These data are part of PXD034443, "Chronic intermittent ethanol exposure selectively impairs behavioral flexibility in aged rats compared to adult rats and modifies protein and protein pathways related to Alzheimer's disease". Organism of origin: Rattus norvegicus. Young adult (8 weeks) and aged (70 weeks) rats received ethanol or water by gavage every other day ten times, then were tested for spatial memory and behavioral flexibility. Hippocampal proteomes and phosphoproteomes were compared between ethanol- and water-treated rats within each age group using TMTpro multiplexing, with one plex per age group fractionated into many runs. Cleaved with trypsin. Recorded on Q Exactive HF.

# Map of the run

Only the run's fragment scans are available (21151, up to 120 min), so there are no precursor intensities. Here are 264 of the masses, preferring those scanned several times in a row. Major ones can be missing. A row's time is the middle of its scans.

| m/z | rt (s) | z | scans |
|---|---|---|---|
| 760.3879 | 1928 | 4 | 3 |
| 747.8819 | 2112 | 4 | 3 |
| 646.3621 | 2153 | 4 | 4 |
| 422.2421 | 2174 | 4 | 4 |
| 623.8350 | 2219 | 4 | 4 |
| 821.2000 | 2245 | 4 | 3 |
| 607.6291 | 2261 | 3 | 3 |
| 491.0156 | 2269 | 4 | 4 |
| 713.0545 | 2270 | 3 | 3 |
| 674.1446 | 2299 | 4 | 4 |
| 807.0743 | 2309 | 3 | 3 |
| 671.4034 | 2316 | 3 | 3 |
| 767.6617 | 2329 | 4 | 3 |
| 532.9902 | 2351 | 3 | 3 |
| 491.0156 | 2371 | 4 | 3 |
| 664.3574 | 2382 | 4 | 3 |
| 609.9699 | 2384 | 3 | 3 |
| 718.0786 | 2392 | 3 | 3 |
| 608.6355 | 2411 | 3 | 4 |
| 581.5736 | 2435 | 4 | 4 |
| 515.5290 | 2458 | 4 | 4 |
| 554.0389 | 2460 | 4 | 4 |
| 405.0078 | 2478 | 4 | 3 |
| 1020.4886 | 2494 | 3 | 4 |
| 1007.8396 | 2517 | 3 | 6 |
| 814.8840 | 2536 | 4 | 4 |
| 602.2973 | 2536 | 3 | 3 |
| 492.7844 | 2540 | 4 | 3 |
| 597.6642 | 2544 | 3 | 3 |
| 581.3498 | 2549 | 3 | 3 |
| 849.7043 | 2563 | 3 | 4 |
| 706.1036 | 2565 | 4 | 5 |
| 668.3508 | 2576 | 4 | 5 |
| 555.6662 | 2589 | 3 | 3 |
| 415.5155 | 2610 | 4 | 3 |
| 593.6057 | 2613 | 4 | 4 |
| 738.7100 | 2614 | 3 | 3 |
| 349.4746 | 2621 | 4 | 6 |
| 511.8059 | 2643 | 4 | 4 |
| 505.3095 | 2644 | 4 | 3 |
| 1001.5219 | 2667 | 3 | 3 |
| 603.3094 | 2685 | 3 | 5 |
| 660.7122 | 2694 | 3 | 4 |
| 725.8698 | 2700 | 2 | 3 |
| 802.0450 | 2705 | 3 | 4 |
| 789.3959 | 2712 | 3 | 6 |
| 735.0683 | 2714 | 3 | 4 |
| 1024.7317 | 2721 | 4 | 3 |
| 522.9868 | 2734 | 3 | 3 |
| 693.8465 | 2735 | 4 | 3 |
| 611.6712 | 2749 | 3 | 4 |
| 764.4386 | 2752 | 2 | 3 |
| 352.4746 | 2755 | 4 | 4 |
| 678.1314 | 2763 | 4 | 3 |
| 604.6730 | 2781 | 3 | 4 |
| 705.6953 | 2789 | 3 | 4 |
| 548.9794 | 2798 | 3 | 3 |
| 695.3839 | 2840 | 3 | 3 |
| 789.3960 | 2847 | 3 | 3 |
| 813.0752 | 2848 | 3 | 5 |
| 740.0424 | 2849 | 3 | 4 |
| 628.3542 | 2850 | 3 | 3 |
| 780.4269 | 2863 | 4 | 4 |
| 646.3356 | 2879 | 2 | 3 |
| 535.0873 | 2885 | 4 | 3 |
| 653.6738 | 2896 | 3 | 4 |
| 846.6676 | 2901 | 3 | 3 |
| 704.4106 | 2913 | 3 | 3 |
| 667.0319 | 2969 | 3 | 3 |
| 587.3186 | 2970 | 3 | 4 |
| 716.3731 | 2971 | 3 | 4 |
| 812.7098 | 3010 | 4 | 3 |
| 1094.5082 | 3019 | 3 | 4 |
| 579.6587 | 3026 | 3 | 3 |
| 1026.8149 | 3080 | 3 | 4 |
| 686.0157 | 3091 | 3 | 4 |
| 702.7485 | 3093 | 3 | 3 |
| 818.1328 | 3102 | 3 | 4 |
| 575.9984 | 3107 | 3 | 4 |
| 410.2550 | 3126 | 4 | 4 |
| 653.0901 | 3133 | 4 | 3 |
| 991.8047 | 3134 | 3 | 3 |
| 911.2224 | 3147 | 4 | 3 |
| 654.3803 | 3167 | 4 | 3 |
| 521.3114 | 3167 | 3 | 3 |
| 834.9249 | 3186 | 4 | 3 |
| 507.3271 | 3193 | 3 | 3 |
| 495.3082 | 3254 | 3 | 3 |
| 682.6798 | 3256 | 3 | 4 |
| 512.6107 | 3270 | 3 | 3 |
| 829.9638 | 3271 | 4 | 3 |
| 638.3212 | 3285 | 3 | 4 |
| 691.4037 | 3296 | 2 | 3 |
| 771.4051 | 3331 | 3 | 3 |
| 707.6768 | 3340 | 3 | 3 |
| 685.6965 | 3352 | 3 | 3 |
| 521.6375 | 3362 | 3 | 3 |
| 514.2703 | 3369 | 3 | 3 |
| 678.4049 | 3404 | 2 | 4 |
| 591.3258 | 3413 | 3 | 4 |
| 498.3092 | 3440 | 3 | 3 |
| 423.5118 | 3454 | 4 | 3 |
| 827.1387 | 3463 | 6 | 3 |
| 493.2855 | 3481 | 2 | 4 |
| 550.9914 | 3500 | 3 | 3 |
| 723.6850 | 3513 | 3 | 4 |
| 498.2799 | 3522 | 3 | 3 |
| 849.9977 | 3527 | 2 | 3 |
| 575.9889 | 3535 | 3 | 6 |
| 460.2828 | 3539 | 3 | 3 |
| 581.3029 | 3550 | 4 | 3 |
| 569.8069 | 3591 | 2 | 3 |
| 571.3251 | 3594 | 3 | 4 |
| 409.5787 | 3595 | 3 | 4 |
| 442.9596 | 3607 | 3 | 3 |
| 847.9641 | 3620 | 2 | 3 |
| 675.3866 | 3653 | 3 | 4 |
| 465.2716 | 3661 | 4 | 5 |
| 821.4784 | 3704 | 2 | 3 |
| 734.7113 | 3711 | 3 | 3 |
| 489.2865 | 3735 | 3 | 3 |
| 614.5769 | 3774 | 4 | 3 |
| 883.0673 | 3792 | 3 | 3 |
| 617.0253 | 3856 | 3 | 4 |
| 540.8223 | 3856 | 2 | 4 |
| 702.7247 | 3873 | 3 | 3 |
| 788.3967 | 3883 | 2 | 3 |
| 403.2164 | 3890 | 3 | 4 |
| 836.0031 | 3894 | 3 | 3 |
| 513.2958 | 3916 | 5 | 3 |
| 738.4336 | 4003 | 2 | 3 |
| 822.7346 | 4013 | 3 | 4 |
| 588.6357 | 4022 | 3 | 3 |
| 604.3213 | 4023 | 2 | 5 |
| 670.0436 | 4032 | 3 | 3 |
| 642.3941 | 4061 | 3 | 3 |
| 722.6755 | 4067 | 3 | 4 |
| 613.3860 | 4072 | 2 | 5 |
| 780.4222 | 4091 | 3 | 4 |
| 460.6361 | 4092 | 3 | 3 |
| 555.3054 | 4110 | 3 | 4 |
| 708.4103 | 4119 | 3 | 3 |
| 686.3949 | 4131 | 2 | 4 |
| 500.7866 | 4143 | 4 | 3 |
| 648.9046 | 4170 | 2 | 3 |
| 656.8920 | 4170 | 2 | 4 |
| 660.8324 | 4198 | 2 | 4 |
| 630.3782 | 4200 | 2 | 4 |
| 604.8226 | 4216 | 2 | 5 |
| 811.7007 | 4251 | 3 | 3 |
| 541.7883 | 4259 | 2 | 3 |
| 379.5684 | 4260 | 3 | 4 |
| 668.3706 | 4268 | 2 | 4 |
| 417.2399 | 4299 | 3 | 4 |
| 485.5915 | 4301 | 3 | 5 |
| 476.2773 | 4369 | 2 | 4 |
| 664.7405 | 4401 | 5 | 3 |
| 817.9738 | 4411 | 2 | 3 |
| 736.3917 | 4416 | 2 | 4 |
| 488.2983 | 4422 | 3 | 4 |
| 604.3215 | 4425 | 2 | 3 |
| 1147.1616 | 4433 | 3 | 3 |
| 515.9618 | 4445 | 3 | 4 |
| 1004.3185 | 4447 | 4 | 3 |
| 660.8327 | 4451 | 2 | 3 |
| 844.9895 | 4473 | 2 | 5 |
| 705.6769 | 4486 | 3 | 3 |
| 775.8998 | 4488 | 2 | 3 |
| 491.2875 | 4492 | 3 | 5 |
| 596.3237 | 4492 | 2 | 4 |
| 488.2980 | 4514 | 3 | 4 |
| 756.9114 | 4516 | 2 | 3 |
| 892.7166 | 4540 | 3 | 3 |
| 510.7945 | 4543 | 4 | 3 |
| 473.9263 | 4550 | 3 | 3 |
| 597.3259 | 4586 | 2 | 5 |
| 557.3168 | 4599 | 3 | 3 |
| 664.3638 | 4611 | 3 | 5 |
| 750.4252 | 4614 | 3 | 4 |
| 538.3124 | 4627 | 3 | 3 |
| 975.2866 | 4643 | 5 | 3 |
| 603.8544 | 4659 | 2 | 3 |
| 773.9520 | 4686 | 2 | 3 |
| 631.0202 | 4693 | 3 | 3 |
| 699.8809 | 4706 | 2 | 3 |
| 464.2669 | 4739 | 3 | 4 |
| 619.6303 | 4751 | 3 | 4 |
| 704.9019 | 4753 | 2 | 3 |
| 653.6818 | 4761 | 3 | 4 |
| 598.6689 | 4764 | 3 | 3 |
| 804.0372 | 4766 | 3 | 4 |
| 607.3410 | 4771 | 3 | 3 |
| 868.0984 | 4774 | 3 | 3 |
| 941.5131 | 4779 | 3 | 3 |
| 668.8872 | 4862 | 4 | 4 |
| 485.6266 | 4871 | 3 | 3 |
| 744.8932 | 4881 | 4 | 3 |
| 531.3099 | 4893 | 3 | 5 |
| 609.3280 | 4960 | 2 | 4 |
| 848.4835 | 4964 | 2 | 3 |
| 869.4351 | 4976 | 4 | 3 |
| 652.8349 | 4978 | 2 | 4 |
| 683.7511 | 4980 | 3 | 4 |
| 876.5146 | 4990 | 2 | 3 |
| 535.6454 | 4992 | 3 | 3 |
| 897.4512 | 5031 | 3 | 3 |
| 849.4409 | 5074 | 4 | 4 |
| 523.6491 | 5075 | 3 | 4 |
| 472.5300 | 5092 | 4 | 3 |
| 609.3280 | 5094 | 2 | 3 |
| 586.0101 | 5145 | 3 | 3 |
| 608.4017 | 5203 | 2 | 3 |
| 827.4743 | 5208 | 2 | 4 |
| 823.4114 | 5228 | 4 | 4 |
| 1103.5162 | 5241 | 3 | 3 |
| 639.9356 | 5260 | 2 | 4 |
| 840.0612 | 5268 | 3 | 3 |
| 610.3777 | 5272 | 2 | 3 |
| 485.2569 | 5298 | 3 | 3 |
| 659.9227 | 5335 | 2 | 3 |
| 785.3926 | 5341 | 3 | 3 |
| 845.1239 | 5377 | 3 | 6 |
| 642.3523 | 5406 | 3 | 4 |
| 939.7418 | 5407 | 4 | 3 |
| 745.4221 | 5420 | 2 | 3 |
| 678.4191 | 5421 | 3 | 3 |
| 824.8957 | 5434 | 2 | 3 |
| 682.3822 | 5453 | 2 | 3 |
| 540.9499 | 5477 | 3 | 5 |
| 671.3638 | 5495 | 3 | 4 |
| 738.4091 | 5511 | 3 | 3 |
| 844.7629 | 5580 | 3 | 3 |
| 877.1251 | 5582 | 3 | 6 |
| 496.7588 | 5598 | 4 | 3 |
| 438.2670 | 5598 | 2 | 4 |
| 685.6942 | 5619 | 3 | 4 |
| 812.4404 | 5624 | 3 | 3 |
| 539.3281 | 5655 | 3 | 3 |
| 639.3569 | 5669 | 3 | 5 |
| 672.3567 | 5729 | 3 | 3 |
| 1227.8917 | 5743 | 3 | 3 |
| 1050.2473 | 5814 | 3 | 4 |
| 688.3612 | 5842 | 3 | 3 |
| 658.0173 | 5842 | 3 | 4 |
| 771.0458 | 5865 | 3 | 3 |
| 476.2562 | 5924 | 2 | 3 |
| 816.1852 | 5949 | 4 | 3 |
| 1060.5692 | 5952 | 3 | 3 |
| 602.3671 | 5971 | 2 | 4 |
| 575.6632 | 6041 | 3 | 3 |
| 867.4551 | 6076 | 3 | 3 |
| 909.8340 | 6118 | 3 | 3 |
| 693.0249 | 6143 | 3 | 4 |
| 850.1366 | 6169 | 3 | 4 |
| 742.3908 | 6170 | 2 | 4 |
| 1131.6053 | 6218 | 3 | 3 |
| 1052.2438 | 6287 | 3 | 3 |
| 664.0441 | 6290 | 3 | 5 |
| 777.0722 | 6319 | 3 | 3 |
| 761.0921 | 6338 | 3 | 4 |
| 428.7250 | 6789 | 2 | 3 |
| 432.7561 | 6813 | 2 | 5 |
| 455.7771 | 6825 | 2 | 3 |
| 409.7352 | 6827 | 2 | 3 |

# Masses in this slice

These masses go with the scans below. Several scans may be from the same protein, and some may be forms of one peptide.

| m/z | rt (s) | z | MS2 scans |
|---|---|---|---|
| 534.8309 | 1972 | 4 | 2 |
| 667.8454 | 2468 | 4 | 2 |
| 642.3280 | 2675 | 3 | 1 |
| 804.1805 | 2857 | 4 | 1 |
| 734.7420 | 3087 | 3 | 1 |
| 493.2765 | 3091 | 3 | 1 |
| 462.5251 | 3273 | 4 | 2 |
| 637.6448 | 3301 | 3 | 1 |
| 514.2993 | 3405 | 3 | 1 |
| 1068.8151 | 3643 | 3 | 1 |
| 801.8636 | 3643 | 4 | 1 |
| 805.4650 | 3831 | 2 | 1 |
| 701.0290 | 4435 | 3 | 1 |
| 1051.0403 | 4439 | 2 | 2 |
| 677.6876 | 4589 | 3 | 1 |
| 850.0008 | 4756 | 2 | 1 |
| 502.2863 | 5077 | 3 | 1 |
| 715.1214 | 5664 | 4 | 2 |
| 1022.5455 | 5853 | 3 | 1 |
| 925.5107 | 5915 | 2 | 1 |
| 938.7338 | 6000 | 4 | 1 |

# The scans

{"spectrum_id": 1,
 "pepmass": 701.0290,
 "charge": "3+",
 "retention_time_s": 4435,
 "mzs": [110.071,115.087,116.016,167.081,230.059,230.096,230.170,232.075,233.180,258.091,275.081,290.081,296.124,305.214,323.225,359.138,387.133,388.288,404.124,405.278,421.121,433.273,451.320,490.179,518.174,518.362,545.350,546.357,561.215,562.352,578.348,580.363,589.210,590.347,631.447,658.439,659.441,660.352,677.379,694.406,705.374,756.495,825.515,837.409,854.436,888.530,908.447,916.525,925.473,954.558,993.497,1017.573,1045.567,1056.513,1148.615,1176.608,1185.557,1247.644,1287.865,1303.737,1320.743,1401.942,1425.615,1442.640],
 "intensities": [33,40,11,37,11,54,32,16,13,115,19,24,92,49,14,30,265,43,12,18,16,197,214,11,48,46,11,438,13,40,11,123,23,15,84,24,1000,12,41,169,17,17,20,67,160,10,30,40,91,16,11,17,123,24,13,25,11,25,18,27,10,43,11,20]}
Proposed sequence: (tmtpro)-QLLPC(cam)EMAC(cam)NEK(tmtpro) [firm, 99%]
Assigned peaks: 451.320 (y1), 580.363 (y2), 694.406 (y3), 854.436 (y4), 925.473 (y5), 1056.513 (y6), 1185.557 (y7), 1442.640 (y9), 433.273 (b1), 546.357 (b2), 659.441 (b3), 756.495 (b4), 916.525 (b5), 1045.567 (b6), 1176.608 (b7), 1247.644 (b8), 562.352 (y2-H2O), 677.379 (y3-NH3), 837.409 (y4-NH3), 908.447 (y5-NH3), 1425.615 (y9-NH3), 405.278 (a1), 518.362 (a2), 631.447 (a3), 888.530 (a5), 1017.573 (a6), 1148.615 (a7), 230.096 (int(PC(cam)-CO)), 232.075 (int(AC(cam))), 258.091 (int(PC(cam))), 275.081 (int(C(cam)N)), 290.081 (int(C(cam)E)), 387.133 (int(PC(cam)E)), 404.124 (int(C(cam)NE)), 421.121 (int(C(cam)EM)), 518.174 (int(PC(cam)EM)), 589.210 (int(PC(cam)EMA)), 305.214 (tag ion)

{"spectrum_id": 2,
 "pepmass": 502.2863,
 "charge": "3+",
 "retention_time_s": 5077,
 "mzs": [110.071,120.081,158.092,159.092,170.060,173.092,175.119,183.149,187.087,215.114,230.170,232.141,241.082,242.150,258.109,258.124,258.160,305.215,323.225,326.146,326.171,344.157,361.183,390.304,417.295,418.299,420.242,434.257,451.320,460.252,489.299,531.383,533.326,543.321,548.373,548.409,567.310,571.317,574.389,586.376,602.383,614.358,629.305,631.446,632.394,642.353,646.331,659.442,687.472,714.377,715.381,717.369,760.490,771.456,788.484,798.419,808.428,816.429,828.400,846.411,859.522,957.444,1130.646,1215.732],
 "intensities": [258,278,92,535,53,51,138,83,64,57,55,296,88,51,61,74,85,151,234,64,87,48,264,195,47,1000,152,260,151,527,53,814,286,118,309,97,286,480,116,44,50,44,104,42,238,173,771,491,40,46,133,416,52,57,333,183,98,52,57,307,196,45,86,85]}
Proposed sequence: (tmtpro)-ILQEAWVEGR [firm, 99%]
Assigned peaks: 175.119 (y1), 232.141 (y2), 361.183 (y3), 460.252 (y4), 646.331 (y5), 717.369 (y6), 846.411 (y7), 418.299 (b1), 531.383 (b2), 659.442 (b3), 788.484 (b4), 859.522 (b5), 158.092 (y1-NH3), 215.114 (y2-NH3), 344.157 (y3-NH3), 629.305 (y5-NH3), 828.400 (y7-H2O), 957.444 (y8-NH3), 771.456 (b4-NH3), 390.304 (a1), 631.446 (a3), 760.490 (a4), 242.150 (int(LQ)), 258.109 (int(QE)), 258.124 (int(AW)), 159.092 (imm W), 305.215 (tag ion)

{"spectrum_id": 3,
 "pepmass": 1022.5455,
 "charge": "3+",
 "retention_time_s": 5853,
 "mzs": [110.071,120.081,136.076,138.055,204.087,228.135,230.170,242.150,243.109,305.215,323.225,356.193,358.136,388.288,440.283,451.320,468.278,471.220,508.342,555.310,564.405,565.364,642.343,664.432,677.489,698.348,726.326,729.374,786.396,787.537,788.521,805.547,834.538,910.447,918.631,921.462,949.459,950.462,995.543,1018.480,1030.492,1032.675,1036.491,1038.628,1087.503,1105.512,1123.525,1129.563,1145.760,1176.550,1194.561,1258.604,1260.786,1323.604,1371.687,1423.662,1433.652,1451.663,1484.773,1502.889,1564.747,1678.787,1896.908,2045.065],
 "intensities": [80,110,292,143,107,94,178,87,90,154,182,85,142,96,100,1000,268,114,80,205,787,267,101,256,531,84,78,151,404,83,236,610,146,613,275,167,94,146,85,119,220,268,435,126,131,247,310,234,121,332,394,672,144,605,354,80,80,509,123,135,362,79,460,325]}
Proposed sequence: (tmtpro)-WGHTEDVELINDGSGLGFGIVGGK(tmtpro) [good, 90%]
Assigned peaks: 451.320 (y1), 508.342 (y2), 565.364 (y3), 664.432 (y4), 834.538 (y6), 1038.628 (y8), 1030.492 (b6), 1129.563 (b7), 1258.604 (b8), 1371.687 (b9), 1484.773 (b10), 1896.908 (b15-H2O), 228.135 (int(GLG)), 110.071 (imm H), 120.081 (imm F), 305.215 (tag ion)

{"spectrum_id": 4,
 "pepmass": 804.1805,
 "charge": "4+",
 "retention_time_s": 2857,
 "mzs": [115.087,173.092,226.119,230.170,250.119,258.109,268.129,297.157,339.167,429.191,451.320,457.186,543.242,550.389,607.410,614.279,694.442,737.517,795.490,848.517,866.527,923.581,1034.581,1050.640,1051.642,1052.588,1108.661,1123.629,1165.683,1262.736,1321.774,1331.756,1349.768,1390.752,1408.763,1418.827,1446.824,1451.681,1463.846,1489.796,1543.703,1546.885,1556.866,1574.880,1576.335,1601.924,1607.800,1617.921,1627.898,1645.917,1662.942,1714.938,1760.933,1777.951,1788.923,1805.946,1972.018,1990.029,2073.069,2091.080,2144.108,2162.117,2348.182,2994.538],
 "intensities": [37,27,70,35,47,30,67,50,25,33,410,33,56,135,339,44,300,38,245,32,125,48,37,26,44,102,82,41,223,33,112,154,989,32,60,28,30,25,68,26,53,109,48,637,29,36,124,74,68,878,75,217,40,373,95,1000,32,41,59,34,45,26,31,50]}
Proposed sequence: (tmtpro)-K(tmtpro)GEQGGPSPQAC(cam)PSTAGEATSGVK(tmtpro) [firm, 99%]
Assigned peaks: 451.320 (y1), 550.389 (y2), 607.410 (y3), 694.442 (y4), 795.490 (y5), 866.527 (y6), 1052.588 (y8), 1123.629 (y9), 1408.763 (y12), 737.517 (b1), 923.581 (b3), 1051.642 (b4), 1108.661 (b5), 1165.683 (b6), 1262.736 (b7), 1349.768 (b8), 1446.824 (b9), 1574.880 (b10), 1645.917 (b11), 1805.946 (b12), 1990.029 (b14), 2091.080 (b15), 2162.117 (b16), 2348.182 (b18), 848.517 (y6-H2O), 1034.581 (y8-H2O), 1390.752 (y12-H2O), 1331.756 (b8-H2O), 1556.866 (b10-H2O), 1627.898 (b11-H2O), 1788.923 (b12-NH3), 1972.018 (b14-H2O), 2073.069 (b15-H2O), 2144.108 (b16-H2O), 1321.774 (a8), 1418.827 (a9), 1546.885 (a10), 1617.921 (a11), 1777.951 (a12), 173.092 (int(TA)), 226.119 (int(PQ)), 258.109 (int(EQ)), 297.157 (int(PQA)), 339.167 (int(GPSP)), 457.186 (int(PQAC(cam))), 543.242 (int(PSTAGE))

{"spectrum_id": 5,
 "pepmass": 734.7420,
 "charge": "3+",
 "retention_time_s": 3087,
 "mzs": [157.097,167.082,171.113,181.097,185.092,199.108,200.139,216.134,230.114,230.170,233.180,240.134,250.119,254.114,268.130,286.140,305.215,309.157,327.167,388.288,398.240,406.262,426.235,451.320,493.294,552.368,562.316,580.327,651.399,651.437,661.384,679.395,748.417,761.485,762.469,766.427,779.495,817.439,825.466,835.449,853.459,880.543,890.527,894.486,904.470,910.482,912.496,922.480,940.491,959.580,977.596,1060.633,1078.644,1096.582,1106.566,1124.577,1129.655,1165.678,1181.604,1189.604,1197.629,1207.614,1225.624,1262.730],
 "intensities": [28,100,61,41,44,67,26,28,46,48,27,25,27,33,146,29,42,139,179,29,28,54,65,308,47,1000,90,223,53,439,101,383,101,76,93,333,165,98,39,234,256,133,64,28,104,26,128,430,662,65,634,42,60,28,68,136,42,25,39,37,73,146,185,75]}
Proposed sequence: (tmtpro)-TSSVSSSPSTPTQVTK(tmtpro) [firm, 99%]
Assigned peaks: 451.320 (y1), 552.368 (y2), 651.437 (y3), 779.495 (y4), 880.543 (y5), 977.596 (y6), 1078.644 (y7), 1165.678 (y8), 1262.730 (y9), 406.262 (b1), 493.294 (b2), 580.327 (b3), 679.395 (b4), 766.427 (b5), 853.459 (b6), 940.491 (b7), 1124.577 (b9), 1225.624 (b10), 761.485 (y4-H2O), 762.469 (y4-NH3), 959.580 (y6-H2O), 1060.633 (y7-H2O), 562.316 (b3-H2O), 661.384 (b4-H2O), 748.417 (b5-H2O), 835.449 (b6-H2O), 922.480 (b7-H2O), 1106.566 (b9-H2O), 1207.614 (b10-H2O), 651.399 (a4), 825.466 (a6), 912.496 (a7), 1096.582 (a9), 1197.629 (a10), 157.097 (int(SP-CO)), 167.082 (int(SP-H2O)), 171.113 (int(TP-CO)), 181.097 (int(TP-H2O)), 185.092 (int(SP)), 199.108 (int(TP)), 230.114 (int(TQ)), 268.130 (int(PST-H2O)), 286.140 (int(PST)), 309.157 (int(PTQ-H2O)), 327.167 (int(PTQ)), 426.235 (int(PTQV)), 305.215 (tag ion)

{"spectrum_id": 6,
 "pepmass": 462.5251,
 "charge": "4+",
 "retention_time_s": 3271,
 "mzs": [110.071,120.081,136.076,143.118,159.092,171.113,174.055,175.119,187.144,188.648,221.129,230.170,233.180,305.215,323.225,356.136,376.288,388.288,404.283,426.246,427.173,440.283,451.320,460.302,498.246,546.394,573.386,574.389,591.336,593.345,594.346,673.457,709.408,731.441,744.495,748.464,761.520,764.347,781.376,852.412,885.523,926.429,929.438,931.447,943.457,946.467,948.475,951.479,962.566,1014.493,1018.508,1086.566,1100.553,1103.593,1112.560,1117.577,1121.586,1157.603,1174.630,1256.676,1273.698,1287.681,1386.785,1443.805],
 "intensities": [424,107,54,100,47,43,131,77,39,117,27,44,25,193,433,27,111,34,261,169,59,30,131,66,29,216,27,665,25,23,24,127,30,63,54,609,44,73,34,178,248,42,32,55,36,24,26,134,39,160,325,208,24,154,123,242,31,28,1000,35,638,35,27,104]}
Proposed sequence: no reliable match

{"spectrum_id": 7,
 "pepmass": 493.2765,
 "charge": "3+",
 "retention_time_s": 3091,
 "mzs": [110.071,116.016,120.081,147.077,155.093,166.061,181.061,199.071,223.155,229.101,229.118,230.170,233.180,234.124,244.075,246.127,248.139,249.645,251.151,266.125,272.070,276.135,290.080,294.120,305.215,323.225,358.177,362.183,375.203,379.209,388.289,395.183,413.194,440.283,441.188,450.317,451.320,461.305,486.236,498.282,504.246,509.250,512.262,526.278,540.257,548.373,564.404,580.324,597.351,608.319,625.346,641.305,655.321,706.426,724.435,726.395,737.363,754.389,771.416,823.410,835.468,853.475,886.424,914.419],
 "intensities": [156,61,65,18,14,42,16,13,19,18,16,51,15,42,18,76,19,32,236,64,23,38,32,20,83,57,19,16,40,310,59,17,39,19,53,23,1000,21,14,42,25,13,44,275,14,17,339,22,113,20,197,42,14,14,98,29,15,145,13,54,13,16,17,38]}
Proposed sequence: IHQFVEC(cam)LK(tmtpro) [firm, 99%]
Assigned peaks: 451.320 (y1), 564.404 (y2), 724.435 (y3), 853.475 (y4), 251.151 (b2), 379.209 (b3), 526.278 (b4), 625.346 (b5), 754.389 (b6), 914.419 (b7), 706.426 (y3-H2O), 835.468 (y4-H2O), 362.183 (b3-NH3), 509.250 (b4-NH3), 608.319 (b5-NH3), 737.363 (b6-NH3), 223.155 (a2), 498.282 (a4), 597.351 (a5), 726.395 (a6), 886.424 (a7), 229.118 (int(VE)), 248.139 (int(QF-CO)), 266.125 (int(HQ)), 272.070 (int(EC(cam)-H2O)), 276.135 (int(QF)), 290.080 (int(EC(cam))), 375.203 (int(QFV)), 413.194 (int(HQF)), 504.246 (int(QFVE)), 512.262 (int(HQFV)), 110.071 (imm H), 120.081 (imm F), 305.215 (tag ion)

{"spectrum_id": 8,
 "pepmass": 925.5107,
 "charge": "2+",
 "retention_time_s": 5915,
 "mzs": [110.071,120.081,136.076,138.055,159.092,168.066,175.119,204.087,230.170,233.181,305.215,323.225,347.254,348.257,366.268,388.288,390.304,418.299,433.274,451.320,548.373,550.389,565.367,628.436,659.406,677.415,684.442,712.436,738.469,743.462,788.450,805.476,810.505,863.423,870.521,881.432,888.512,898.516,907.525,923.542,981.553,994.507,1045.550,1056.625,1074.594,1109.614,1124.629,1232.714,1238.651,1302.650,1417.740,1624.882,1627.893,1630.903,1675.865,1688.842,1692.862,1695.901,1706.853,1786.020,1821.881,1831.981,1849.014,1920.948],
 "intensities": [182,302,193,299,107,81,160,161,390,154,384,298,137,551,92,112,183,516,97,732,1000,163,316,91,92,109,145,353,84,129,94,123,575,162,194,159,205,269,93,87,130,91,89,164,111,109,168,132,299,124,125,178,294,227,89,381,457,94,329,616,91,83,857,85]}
Proposed sequence: (tmtpro)-LFFWM(ox)QEPK(tmtpro) [firm, 99%]
Assigned peaks: 451.320 (y1), 548.373 (y2), 677.415 (y3), 805.476 (y4), 418.299 (b1), 565.367 (b2), 712.436 (b3), 898.516 (b4), 1045.550 (b5), 1302.650 (b7), 659.406 (y3-H2O), 788.450 (y4-NH3), 888.512 (y5-CH4SO), 1074.594 (y6-CH4SO), 981.553 (b5-CH4SO), 1109.614 (b6-CH4SO), 1238.651 (b7-CH4SO), 390.304 (a1), 684.442 (a3), 870.521 (a4), 120.081 (imm F), 159.092 (imm W), 305.215 (tag ion)

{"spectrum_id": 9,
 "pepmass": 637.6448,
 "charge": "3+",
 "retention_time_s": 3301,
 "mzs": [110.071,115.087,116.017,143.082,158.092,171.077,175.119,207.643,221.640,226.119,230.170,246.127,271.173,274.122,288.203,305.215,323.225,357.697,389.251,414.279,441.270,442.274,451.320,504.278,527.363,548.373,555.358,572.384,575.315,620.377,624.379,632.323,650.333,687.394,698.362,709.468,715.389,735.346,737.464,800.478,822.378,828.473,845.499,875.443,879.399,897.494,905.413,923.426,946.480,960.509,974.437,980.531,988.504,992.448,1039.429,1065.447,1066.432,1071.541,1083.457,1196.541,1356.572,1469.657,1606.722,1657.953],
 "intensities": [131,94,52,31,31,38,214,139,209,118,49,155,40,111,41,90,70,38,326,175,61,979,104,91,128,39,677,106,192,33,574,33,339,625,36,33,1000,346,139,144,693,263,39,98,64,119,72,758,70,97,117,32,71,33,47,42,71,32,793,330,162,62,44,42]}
Proposed sequence: (tmtpro)-HLC(cam)LC(cam)TSC(cam)ADTLR [firm, 99%]
Assigned peaks: 175.119 (y1), 288.203 (y2), 389.251 (y3), 504.278 (y4), 575.315 (y5), 735.346 (y6), 822.378 (y7), 923.426 (y8), 1083.457 (y9), 1196.541 (y10), 1356.572 (y11), 1469.657 (y12), 442.274 (b1), 221.640 (b1++), 555.358 (b2), 715.389 (b3), 828.473 (b4), 988.504 (b5), 158.092 (y1-NH3), 905.413 (y8-H2O), 1065.447 (y9-H2O), 1066.432 (y9-NH3), 1071.541 (b6-H2O), 414.279 (a1), 527.363 (a2), 687.394 (a3), 800.478 (a4), 960.509 (a5), 246.127 (int(LC(cam)-CO)), 274.122 (int(LC(cam))), 110.071 (imm H), 305.215 (tag ion)

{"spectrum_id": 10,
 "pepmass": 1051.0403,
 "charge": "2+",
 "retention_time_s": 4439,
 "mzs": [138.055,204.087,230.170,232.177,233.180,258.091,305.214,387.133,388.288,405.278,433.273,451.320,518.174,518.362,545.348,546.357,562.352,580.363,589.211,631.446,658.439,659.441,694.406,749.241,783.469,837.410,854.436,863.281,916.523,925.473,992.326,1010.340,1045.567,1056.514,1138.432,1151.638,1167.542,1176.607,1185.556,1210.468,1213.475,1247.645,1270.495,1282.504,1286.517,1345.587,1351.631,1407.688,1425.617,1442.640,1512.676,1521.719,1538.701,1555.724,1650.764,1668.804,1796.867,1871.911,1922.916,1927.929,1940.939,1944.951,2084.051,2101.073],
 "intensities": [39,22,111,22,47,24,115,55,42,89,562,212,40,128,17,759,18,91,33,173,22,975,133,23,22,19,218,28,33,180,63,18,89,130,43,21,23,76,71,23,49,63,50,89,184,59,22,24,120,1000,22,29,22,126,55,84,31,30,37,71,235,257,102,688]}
The same neutral mass as scan 1, at another charge and at about the same time. Recurring here: that scan's y1, y2, y3, y4, y5, y6, y7 and y9.
Proposed sequence: (tmtpro)-QLLPC(cam)EMAC(cam)NEK(tmtpro) [firm, 99%]
Assigned peaks: 451.320 (y1), 580.363 (y2), 694.406 (y3), 854.436 (y4), 925.473 (y5), 1056.514 (y6), 1185.556 (y7), 1345.587 (y8), 1442.640 (y9), 1555.724 (y10), 1668.804 (y11), 433.273 (b1), 546.357 (b2), 659.441 (b3), 916.523 (b5), 1045.567 (b6), 1176.607 (b7), 1247.645 (b8), 1407.688 (b9), 1521.719 (b10), 1650.764 (b11), 562.352 (y2-H2O), 837.410 (y4-NH3), 1167.542 (y7-H2O), 1425.617 (y9-NH3), 1538.701 (y10-NH3), 405.278 (a1), 518.362 (a2), 631.446 (a3), 2101.073 (precursor), 258.091 (int(PC(cam))), 387.133 (int(PC(cam)E)), 518.174 (int(PC(cam)EM)), 589.211 (int(PC(cam)EMA)), 749.241 (int(PC(cam)EMAC(cam))), 305.214 (tag ion)

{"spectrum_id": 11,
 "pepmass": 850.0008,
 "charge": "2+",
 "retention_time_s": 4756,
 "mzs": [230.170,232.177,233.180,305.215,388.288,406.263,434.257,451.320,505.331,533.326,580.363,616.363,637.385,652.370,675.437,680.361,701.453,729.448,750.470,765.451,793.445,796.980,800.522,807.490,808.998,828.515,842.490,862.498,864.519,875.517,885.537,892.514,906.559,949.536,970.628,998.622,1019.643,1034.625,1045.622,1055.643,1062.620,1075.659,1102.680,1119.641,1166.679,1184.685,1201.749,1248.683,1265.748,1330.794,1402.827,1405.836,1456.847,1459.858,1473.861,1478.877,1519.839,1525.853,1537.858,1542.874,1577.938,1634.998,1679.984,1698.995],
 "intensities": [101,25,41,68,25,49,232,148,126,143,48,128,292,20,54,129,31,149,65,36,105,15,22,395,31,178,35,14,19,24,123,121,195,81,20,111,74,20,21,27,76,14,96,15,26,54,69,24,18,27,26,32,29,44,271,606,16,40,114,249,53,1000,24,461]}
Proposed sequence: (tmtpro)-EVM(ox)IVGIGEK(tmtpro) [firm, 99%]
Assigned peaks: 451.320 (y1), 580.363 (y2), 637.385 (y3), 750.470 (y4), 807.490 (y5), 906.559 (y6), 1019.643 (y7), 1166.679 (y8), 1265.748 (y9), 434.257 (b1), 533.326 (b2), 680.361 (b3), 793.445 (b4), 892.514 (b5), 949.536 (b6), 1062.620 (b7), 1119.641 (b8), 1248.683 (b9), 1102.680 (y8-CH4SO), 1201.749 (y9-CH4SO), 616.363 (b3-CH4SO), 729.448 (b4-CH4SO), 828.515 (b5-CH4SO), 885.537 (b6-CH4SO), 998.622 (b7-CH4SO), 1055.643 (b8-CH4SO), 1184.685 (b9-CH4SO), 406.263 (a1), 505.331 (a2), 652.370 (a3), 765.451 (a4), 864.519 (a5), 1034.625 (a7), 1698.995 (precursor), 305.215 (tag ion)

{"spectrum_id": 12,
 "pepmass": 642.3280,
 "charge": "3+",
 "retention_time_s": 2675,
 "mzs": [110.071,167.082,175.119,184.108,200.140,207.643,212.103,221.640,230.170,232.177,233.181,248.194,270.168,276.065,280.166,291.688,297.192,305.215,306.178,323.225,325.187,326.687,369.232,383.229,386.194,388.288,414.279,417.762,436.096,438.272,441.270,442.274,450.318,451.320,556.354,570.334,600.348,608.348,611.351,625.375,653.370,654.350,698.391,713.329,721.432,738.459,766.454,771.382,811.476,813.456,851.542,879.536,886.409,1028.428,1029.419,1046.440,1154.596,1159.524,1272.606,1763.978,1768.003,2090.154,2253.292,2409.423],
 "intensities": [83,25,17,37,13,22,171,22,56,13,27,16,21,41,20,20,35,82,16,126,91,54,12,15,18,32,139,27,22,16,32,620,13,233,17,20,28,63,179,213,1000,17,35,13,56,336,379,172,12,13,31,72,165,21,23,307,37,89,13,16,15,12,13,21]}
Proposed sequence: (tmtpro)-HPNIIC(cam)DC(cam)C(cam)K(tmtpro) [firm, 99%]
Assigned peaks: 451.320 (y1), 611.351 (y2), 306.178 (y2++), 771.382 (y3), 386.194 (y3++), 886.409 (y4), 1046.440 (y5), 1159.524 (y6), 1272.606 (y7), 442.274 (b1), 221.640 (b1++), 270.168 (b2++), 653.370 (b3), 766.454 (b4), 879.536 (b5), 1154.596 (b7), 1028.428 (y5-H2O), 1029.419 (y5-NH3), 414.279 (a1), 625.375 (a3), 738.459 (a4), 851.542 (a5), 184.108 (int(PN-CO)), 212.103 (int(PN)), 276.065 (int(C(cam)D)), 325.187 (int(PNI)), 436.096 (int(C(cam)DC(cam))), 438.272 (int(PNII)), 713.329 (int(PNIIC(cam)D)), 110.071 (imm H), 305.215 (tag ion)

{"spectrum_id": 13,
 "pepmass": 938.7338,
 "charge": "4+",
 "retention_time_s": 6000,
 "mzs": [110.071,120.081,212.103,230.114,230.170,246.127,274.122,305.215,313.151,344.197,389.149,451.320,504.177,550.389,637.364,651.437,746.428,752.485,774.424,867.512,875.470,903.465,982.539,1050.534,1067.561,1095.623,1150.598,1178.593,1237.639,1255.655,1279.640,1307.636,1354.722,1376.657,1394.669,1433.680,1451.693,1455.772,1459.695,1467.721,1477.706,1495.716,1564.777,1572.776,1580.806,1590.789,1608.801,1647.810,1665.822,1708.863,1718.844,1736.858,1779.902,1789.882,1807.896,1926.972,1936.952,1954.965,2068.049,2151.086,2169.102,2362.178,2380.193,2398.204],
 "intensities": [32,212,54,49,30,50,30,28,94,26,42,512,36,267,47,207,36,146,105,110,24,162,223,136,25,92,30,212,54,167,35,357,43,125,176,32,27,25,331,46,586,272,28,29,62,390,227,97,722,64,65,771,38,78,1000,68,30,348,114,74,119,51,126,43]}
Proposed sequence: (tmtpro)-GQFHEFQESTIGAAFLTQTVC(cam)LDDTTVK(tmtpro) [firm, 99%]
Assigned peaks: 451.320 (y1), 550.389 (y2), 651.437 (y3), 752.485 (y4), 867.512 (y5), 982.539 (y6), 1095.623 (y7), 1255.655 (y8), 1354.722 (y9), 1455.772 (y10), 637.364 (b3), 774.424 (b4), 903.465 (b5), 1050.534 (b6), 1178.593 (b7), 1307.636 (b8), 1394.669 (b9), 1495.716 (b10), 1608.801 (b11), 1665.822 (b12), 1736.858 (b13), 1807.896 (b14), 1954.965 (b15), 2068.049 (b16), 2169.102 (b17), 2398.204 (b19), 1237.639 (y8-H2O), 1376.657 (b9-H2O), 1477.706 (b10-H2O), 1590.789 (b11-H2O), 1647.810 (b12-H2O), 1718.844 (b13-H2O), 1789.882 (b14-H2O), 1936.952 (b15-H2O), 2151.086 (b17-H2O), 2380.193 (b19-H2O), 746.428 (a4), 875.470 (a5), 1150.598 (a7), 1279.640 (a8), 1467.721 (a10), 1580.806 (a11), 1708.863 (a13), 1779.902 (a14), 1926.972 (a15), 212.103 (int(TQ-H2O)), 230.114 (int(TQ)), 246.127 (int(C(cam)L-CO)), 274.122 (int(C(cam)L)), 389.149 (int(C(cam)LD)), 504.177 (int(C(cam)LDD)), 110.071 (imm H), 120.081 (imm F), 305.215 (tag ion)

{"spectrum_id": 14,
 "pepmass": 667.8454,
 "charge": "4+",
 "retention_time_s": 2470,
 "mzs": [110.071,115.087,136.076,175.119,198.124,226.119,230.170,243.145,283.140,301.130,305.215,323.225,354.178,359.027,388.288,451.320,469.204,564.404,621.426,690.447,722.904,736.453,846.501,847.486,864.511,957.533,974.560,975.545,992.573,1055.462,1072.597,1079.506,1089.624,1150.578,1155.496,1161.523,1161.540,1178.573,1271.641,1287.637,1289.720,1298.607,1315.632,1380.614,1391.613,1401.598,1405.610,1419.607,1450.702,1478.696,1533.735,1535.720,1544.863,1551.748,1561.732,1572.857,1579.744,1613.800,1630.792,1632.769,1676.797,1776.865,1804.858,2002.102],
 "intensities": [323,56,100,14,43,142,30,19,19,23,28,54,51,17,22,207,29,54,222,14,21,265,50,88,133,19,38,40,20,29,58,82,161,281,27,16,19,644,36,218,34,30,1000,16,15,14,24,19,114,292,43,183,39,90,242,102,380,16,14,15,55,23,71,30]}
Proposed sequence: (tmtpro)-C(cam)RPC(cam)GSGVHYTPQQN(deam)GLK(tmtpro) [firm, 99%]
Assigned peaks: 451.320 (y1), 564.404 (y2), 621.426 (y3), 736.453 (y4), 864.511 (y5), 992.573 (y6), 1089.624 (y7), 1079.506 (b7), 1178.573 (b8), 1315.632 (b9), 1478.696 (b10), 1579.744 (b11), 1676.797 (b12), 1804.858 (b13), 847.486 (y5-NH3), 975.545 (y6-NH3), 1072.597 (y7-NH3), 1161.540 (b8-NH3), 1298.607 (b9-NH3), 1561.732 (b11-H2O), 1150.578 (a8), 1287.637 (a9), 1450.702 (a10), 1551.748 (a11), 1776.865 (a13), 198.124 (int(PQ-CO)), 226.119 (int(PQ)), 301.130 (int(HY)), 354.178 (int(PQQ)), 469.204 (int(PQQN(deam))), 110.071 (imm H), 136.076 (imm Y), 305.215 (tag ion)

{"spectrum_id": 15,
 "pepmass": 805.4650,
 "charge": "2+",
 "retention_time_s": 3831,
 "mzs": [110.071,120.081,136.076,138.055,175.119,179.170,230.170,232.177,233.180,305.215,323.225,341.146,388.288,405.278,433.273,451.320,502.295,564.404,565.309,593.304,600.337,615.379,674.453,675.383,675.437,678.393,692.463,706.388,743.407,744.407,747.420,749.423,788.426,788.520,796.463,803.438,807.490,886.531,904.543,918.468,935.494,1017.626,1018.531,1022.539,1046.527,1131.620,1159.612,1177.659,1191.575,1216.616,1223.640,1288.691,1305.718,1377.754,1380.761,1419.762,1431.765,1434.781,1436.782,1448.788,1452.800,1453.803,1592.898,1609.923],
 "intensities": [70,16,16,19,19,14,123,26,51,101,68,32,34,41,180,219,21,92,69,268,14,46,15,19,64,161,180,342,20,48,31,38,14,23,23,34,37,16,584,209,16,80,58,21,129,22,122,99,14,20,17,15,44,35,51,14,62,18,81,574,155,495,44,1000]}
Proposed sequence: (tmtpro)-QC(cam)LPDQLK(tmtpro) [firm, 99%]
Assigned peaks: 451.320 (y1), 564.404 (y2), 692.463 (y3), 807.490 (y4), 904.543 (y5), 1017.626 (y6), 1177.659 (y7), 433.273 (b1), 593.304 (b2), 706.388 (b3), 803.438 (b4), 918.468 (b5), 1046.527 (b6), 1159.612 (b7), 674.453 (y3-H2O), 675.437 (y3-NH3), 886.531 (y5-H2O), 405.278 (a1), 565.309 (a2), 678.393 (a3), 1018.531 (a6), 1131.620 (a7), 796.463 (precursor-H2O++), 1609.923 (precursor), 341.146 (int(PDQ)), 305.215 (tag ion)

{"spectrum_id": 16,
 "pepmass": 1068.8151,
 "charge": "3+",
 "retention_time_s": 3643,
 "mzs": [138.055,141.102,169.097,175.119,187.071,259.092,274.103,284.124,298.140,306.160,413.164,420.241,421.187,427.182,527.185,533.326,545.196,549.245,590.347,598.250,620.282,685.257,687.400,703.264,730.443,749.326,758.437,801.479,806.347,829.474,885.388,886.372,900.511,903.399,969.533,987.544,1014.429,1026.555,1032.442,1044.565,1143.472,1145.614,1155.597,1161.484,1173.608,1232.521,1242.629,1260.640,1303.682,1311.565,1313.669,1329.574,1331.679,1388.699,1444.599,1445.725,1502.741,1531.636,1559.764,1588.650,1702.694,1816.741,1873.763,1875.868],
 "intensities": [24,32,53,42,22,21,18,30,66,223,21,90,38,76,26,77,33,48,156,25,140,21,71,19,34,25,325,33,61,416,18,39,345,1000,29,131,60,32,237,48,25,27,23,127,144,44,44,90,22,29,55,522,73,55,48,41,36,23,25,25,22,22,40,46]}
Proposed sequence: (tmtpro)-DLGPAAASGESAGGGGGGSDPAEEPGEAQDMR [firm, 99%]
Assigned peaks: 175.119 (y1), 306.160 (y2), 421.187 (y3), 549.245 (y4), 620.282 (y5), 749.326 (y6), 806.347 (y7), 903.399 (y8), 1032.442 (y9), 1161.484 (y10), 1232.521 (y11), 1329.574 (y12), 1444.599 (y13), 1531.636 (y14), 1588.650 (y15), 1702.694 (y17), 1816.741 (y19), 1873.763 (y20), 420.241 (b1), 533.326 (b2), 590.347 (b3), 687.400 (b4), 758.437 (b5), 829.474 (b6), 900.511 (b7), 987.544 (b8), 1044.565 (b9), 1173.608 (b10), 1260.640 (b11), 1331.679 (b12), 1388.699 (b13), 1445.725 (b14), 1502.741 (b15), 1559.764 (b16), 1875.868 (b20), 885.388 (y8-H2O), 886.372 (y8-NH3), 1014.429 (y9-H2O), 1143.472 (y10-H2O), 1311.565 (y12-H2O), 969.533 (b8-H2O), 1026.555 (b9-H2O), 1155.597 (b10-H2O), 1242.629 (b11-H2O), 1313.669 (b12-H2O), 730.443 (a5), 801.479 (a6), 1145.614 (a10), 1303.682 (a12), 141.102 (int(PA-CO)), 169.097 (int(PA)), 187.071 (int(GE)), 259.092 (int(EE)), 274.103 (int(SGE)), 284.124 (int(DPA)), 298.140 (int(PAE)), 413.164 (int(DPAE)), 427.182 (int(PAEE)), 598.250 (int(PGEAQD))

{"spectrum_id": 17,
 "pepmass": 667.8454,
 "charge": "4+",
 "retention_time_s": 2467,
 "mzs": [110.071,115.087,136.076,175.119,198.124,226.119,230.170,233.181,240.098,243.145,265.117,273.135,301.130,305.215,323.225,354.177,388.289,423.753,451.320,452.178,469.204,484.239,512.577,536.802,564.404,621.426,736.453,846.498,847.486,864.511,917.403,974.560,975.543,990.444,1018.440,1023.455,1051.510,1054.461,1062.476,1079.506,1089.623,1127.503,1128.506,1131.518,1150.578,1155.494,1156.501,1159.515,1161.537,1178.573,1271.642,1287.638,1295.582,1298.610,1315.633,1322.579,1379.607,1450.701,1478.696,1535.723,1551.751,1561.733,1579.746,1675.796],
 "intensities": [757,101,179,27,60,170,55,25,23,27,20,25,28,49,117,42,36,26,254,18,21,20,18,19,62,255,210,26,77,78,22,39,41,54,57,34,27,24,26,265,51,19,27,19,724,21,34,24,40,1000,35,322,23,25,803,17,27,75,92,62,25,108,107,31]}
Same precursor as scan 14 and at about the same time. Recurring here: that scan's b10, b11, y1, y2, y3, y4, y5 and y7.
Proposed sequence: (tmtpro)-C(cam)RPC(cam)GSGVHYTPQQN(deam)GLK(tmtpro) [firm, 99%]
Assigned peaks: 451.320 (y1), 564.404 (y2), 621.426 (y3), 736.453 (y4), 864.511 (y5), 1089.623 (y7), 1079.506 (b7), 1178.573 (b8), 1315.633 (b9), 1478.696 (b10), 1579.746 (b11), 847.486 (y5-NH3), 975.543 (y6-NH3), 536.802 (y7-NH3++), 1062.476 (b7-NH3), 1161.537 (b8-NH3), 1298.610 (b9-NH3), 1561.733 (b11-H2O), 1051.510 (a7), 1150.578 (a8), 1287.638 (a9), 1450.701 (a10), 1551.751 (a11), 198.124 (int(PQ-CO)), 226.119 (int(PQ)), 265.117 (int(YT)), 273.135 (int(HY-CO)), 301.130 (int(HY)), 354.177 (int(PQQ)), 469.204 (int(PQQN(deam))), 110.071 (imm H), 136.076 (imm Y), 305.215 (tag ion)

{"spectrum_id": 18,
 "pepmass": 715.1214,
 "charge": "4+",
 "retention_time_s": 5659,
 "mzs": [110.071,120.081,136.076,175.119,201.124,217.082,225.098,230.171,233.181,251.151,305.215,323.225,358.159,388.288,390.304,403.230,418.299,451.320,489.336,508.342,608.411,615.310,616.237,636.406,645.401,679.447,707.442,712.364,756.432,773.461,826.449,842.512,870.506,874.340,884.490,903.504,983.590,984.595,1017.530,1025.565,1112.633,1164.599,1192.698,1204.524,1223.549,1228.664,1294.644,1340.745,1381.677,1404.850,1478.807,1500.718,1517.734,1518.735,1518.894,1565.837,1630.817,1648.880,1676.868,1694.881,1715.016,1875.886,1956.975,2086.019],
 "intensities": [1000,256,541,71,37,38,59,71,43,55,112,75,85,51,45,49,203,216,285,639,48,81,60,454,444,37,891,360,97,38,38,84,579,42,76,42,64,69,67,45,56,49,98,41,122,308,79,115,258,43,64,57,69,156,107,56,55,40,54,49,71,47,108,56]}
Proposed sequence: (tmtpro)-LAFAYLEDLHSEFDEQHGK(tmtpro) [firm, 99%]
Assigned peaks: 451.320 (y1), 508.342 (y2), 645.401 (y3), 773.461 (y4), 1017.530 (y6), 1164.599 (y7), 1517.734 (y10), 1630.817 (y11), 418.299 (b1), 489.336 (b2), 636.406 (b3), 707.442 (b4), 870.506 (b5), 983.590 (b6), 1112.633 (b7), 1340.745 (b9), 756.432 (y4-NH3), 884.490 (y5-H2O), 1500.718 (y10-NH3), 390.304 (a1), 608.411 (a3), 679.447 (a4), 842.512 (a5), 217.082 (int(SE)), 225.098 (int(HS)), 251.151 (int(LH)), 358.159 (int(LED)), 110.071 (imm H), 120.081 (imm F), 136.076 (imm Y), 305.215 (tag ion), 984.595 (b6 isotope)

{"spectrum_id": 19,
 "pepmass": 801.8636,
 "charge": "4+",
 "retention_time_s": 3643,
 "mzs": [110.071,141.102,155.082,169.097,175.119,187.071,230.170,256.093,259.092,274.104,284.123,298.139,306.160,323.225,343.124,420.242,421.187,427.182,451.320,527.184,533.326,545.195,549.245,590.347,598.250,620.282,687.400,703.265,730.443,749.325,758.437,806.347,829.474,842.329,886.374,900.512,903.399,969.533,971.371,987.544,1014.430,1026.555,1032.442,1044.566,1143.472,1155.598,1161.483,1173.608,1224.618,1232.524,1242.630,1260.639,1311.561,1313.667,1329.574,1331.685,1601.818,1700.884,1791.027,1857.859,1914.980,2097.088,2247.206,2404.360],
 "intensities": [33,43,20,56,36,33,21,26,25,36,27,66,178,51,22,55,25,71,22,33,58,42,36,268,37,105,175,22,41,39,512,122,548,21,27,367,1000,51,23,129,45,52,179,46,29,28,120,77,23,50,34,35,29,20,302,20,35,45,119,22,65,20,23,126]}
The same neutral mass as scan 16, in a different charge state and at about the same time. The peaks in common include that scan's y5, y6, y7, y8, y9, y10, y11 and y12.
Proposed sequence: (tmtpro)-DLGPAAASGESAGGGGGGSDPAEEPGEAQDMR [firm, 99%]
Assigned peaks: 175.119 (y1), 306.160 (y2), 421.187 (y3), 549.245 (y4), 620.282 (y5), 749.325 (y6), 806.347 (y7), 903.399 (y8), 1032.442 (y9), 1161.483 (y10), 1232.524 (y11), 1329.574 (y12), 420.242 (b1), 533.326 (b2), 590.347 (b3), 687.400 (b4), 758.437 (b5), 829.474 (b6), 900.512 (b7), 987.544 (b8), 1044.566 (b9), 1173.608 (b10), 1260.639 (b11), 1331.685 (b12), 886.374 (y8-NH3), 1014.430 (y9-H2O), 1143.472 (y10-H2O), 1311.561 (y12-H2O), 969.533 (b8-H2O), 1026.555 (b9-H2O), 1155.598 (b10-H2O), 1242.630 (b11-H2O), 1313.667 (b12-H2O), 1857.859 (b20-H2O), 730.443 (a5), 141.102 (int(PA-CO)), 155.082 (int(GP)), 169.097 (int(PA)), 187.071 (int(GE)), 256.093 (int(SGE-H2O)), 259.092 (int(EE)), 274.104 (int(SGE)), 284.123 (int(DPA)), 298.139 (int(PAE)), 427.182 (int(PAEE)), 598.250 (int(PGEAQD))

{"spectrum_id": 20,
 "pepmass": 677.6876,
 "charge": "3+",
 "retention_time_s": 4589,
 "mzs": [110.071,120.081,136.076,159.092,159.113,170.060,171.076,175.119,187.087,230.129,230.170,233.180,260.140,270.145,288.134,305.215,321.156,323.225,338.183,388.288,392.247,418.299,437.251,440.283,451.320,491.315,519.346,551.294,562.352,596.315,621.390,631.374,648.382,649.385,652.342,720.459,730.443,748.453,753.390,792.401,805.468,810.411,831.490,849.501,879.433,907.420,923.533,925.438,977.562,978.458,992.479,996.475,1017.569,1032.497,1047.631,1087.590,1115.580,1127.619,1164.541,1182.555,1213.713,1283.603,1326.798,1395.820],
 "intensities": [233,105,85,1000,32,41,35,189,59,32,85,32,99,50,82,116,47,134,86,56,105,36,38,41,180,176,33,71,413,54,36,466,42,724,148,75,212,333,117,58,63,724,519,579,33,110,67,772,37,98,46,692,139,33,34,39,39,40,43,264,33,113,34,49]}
Proposed sequence: (tmtpro)-SVASVTWADGTTNVYR [firm, 99%]
Assigned peaks: 175.119 (y1), 338.183 (y2), 437.251 (y3), 551.294 (y4), 652.342 (y5), 753.390 (y6), 810.411 (y7), 925.438 (y8), 996.475 (y9), 1182.555 (y10), 1283.603 (y11), 392.247 (b1), 491.315 (b2), 562.352 (b3), 649.385 (b4), 748.453 (b5), 849.501 (b6), 321.156 (y2-NH3), 792.401 (y7-H2O), 907.420 (y8-H2O), 978.458 (y9-H2O), 1164.541 (y10-H2O), 631.374 (b4-H2O), 730.443 (b5-H2O), 831.490 (b6-H2O), 1017.569 (b7-H2O), 621.390 (a4), 720.459 (a5), 260.140 (int(TW-CO)), 288.134 (int(TW)), 136.076 (imm Y), 159.092 (imm W), 305.215 (tag ion)

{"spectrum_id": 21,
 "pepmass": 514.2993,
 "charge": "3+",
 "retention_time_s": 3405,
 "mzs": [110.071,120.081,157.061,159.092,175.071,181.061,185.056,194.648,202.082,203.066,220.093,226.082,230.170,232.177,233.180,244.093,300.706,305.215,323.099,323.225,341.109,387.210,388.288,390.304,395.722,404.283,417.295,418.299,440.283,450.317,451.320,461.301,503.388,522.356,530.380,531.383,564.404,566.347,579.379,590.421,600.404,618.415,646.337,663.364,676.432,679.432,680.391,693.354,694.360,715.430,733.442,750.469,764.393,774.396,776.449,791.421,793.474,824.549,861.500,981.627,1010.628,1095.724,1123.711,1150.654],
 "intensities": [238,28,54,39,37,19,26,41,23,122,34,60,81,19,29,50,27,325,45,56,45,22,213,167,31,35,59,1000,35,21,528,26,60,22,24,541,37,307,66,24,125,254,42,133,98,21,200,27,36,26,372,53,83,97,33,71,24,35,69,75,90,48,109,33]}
Proposed sequence: (tmtpro)-LISDQNDK(tmtpro) [firm, 99%]
Assigned peaks: 451.320 (y1), 566.347 (y2), 680.391 (y3), 418.299 (b1), 531.383 (b2), 618.415 (b3), 733.442 (b4), 861.500 (b5), 663.364 (y3-NH3), 791.421 (y4-NH3), 395.722 (y4-H2O++), 600.404 (b3-H2O), 715.430 (b4-H2O), 390.304 (a1), 503.388 (a2), 590.421 (a3), 175.071 (int(SD-CO)), 185.056 (int(SD-H2O)), 203.066 (int(SD)), 244.093 (int(DQ)), 305.215 (tag ion)

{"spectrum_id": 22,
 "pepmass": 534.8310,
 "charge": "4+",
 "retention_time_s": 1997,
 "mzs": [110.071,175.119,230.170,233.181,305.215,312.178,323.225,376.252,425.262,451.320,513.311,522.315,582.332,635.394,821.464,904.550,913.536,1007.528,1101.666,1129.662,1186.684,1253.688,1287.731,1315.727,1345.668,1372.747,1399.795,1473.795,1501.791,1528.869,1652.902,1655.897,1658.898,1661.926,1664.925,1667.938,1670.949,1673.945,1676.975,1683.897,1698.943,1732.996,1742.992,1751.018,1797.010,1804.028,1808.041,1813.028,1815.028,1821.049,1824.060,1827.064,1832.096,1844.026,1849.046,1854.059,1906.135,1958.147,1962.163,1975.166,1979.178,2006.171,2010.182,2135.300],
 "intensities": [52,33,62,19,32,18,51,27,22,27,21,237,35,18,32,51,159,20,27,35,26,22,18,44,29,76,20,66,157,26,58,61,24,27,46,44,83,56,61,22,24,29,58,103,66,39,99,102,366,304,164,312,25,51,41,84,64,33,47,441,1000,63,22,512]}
Proposed sequence: (tmtpro)-K(tmtpro)EEEEK(tmtpro)K(tmtpro) [good, 90%]
Assigned peaks: 451.320 (y1), 1399.795 (y6), 1253.688 (b5), 425.262 (b2-NH3++), 305.215 (tag ion)

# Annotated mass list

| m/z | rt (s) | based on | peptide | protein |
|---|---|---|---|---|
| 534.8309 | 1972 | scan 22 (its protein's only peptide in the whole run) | (tmtpro)-K(tmtpro)EEEEK(tmtpro)K(tmtpro) | Chd4 (rests on one peptide) |
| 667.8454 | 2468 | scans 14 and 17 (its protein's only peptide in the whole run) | (tmtpro)-C(cam)RPC(cam)GSGVHYTPQQN(deam)GLK(tmtpro) | Epha4 (rests on one peptide) |
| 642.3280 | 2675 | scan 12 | (tmtpro)-HPNIIC(cam)DC(cam)C(cam)K(tmtpro) | Mib2 |
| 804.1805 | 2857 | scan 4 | (tmtpro)-K(tmtpro)GEQGGPSPQAC(cam)PSTAGEATSGVK(tmtpro) | Eif2b4 |
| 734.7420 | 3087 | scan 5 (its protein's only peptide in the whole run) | (tmtpro)-TSSVSSSPSTPTQVTK(tmtpro) | Prkag2 (rests on one peptide) |
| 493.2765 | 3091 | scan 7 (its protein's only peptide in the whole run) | IHQFVEC(cam)LK(tmtpro) | Abhd6 (rests on one peptide) |
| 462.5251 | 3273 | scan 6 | unknown | - |
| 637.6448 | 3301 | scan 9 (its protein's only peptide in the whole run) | (tmtpro)-HLC(cam)LC(cam)TSC(cam)ADTLR | Mgrn1 (rests on one peptide) |
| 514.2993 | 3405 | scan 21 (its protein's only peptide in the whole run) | (tmtpro)-LISDQNDK(tmtpro) | Lmnb2 (rests on one peptide) |
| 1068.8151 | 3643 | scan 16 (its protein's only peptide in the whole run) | (tmtpro)-DLGPAAASGESAGGGGGGSDPAEEPGEAQDMR | Arhgef17 (rests on one peptide) |
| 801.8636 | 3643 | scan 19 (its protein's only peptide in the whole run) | (tmtpro)-DLGPAAASGESAGGGGGGSDPAEEPGEAQDMR | Arhgef17 (rests on one peptide) |
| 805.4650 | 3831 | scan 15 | (tmtpro)-QC(cam)LPDQLK(tmtpro) | Cnot9 |
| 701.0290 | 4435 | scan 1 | (tmtpro)-QLLPC(cam)EMAC(cam)NEK(tmtpro) | Nans |
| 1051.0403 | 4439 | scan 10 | (tmtpro)-QLLPC(cam)EMAC(cam)NEK(tmtpro) | Nans |
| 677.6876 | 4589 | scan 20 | (tmtpro)-SVASVTWADGTTNVYR | Mib2 |
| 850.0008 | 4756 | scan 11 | (tmtpro)-EVM(ox)IVGIGEK(tmtpro) | Atp5f1c |
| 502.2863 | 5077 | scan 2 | (tmtpro)-ILQEAWVEGR | Eif2b4 |
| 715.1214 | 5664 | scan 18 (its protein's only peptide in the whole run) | (tmtpro)-LAFAYLEDLHSEFDEQHGK(tmtpro) | Sec22b (rests on one peptide) |
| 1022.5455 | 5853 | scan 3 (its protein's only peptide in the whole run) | (tmtpro)-WGHTEDVELINDGSGLGFGIVGGK(tmtpro) | Patj (rests on one peptide) |
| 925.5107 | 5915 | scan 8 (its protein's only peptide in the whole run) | (tmtpro)-LFFWM(ox)QEPK(tmtpro) | Adrm1 (rests on one peptide) |
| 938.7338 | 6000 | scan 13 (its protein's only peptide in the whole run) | (tmtpro)-GQFHEFQESTIGAAFLTQTVC(cam)LDDTTVK(tmtpro) | Rab5a (rests on one peptide) |

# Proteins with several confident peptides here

- Scans 2 and 4: 2 peptides of Translation initiation factor eIF2B subunit delta (Eif2b4, Q63186). These scans cover residues 119-142 and 346-355 of its 524 residues.
- Scans 12 and 20: 2 peptides of E3 ubiquitin-protein ligase MIB2 (Mib2, Q68LP1). These scans cover residues 86-95 and 197-212 of its 971 residues.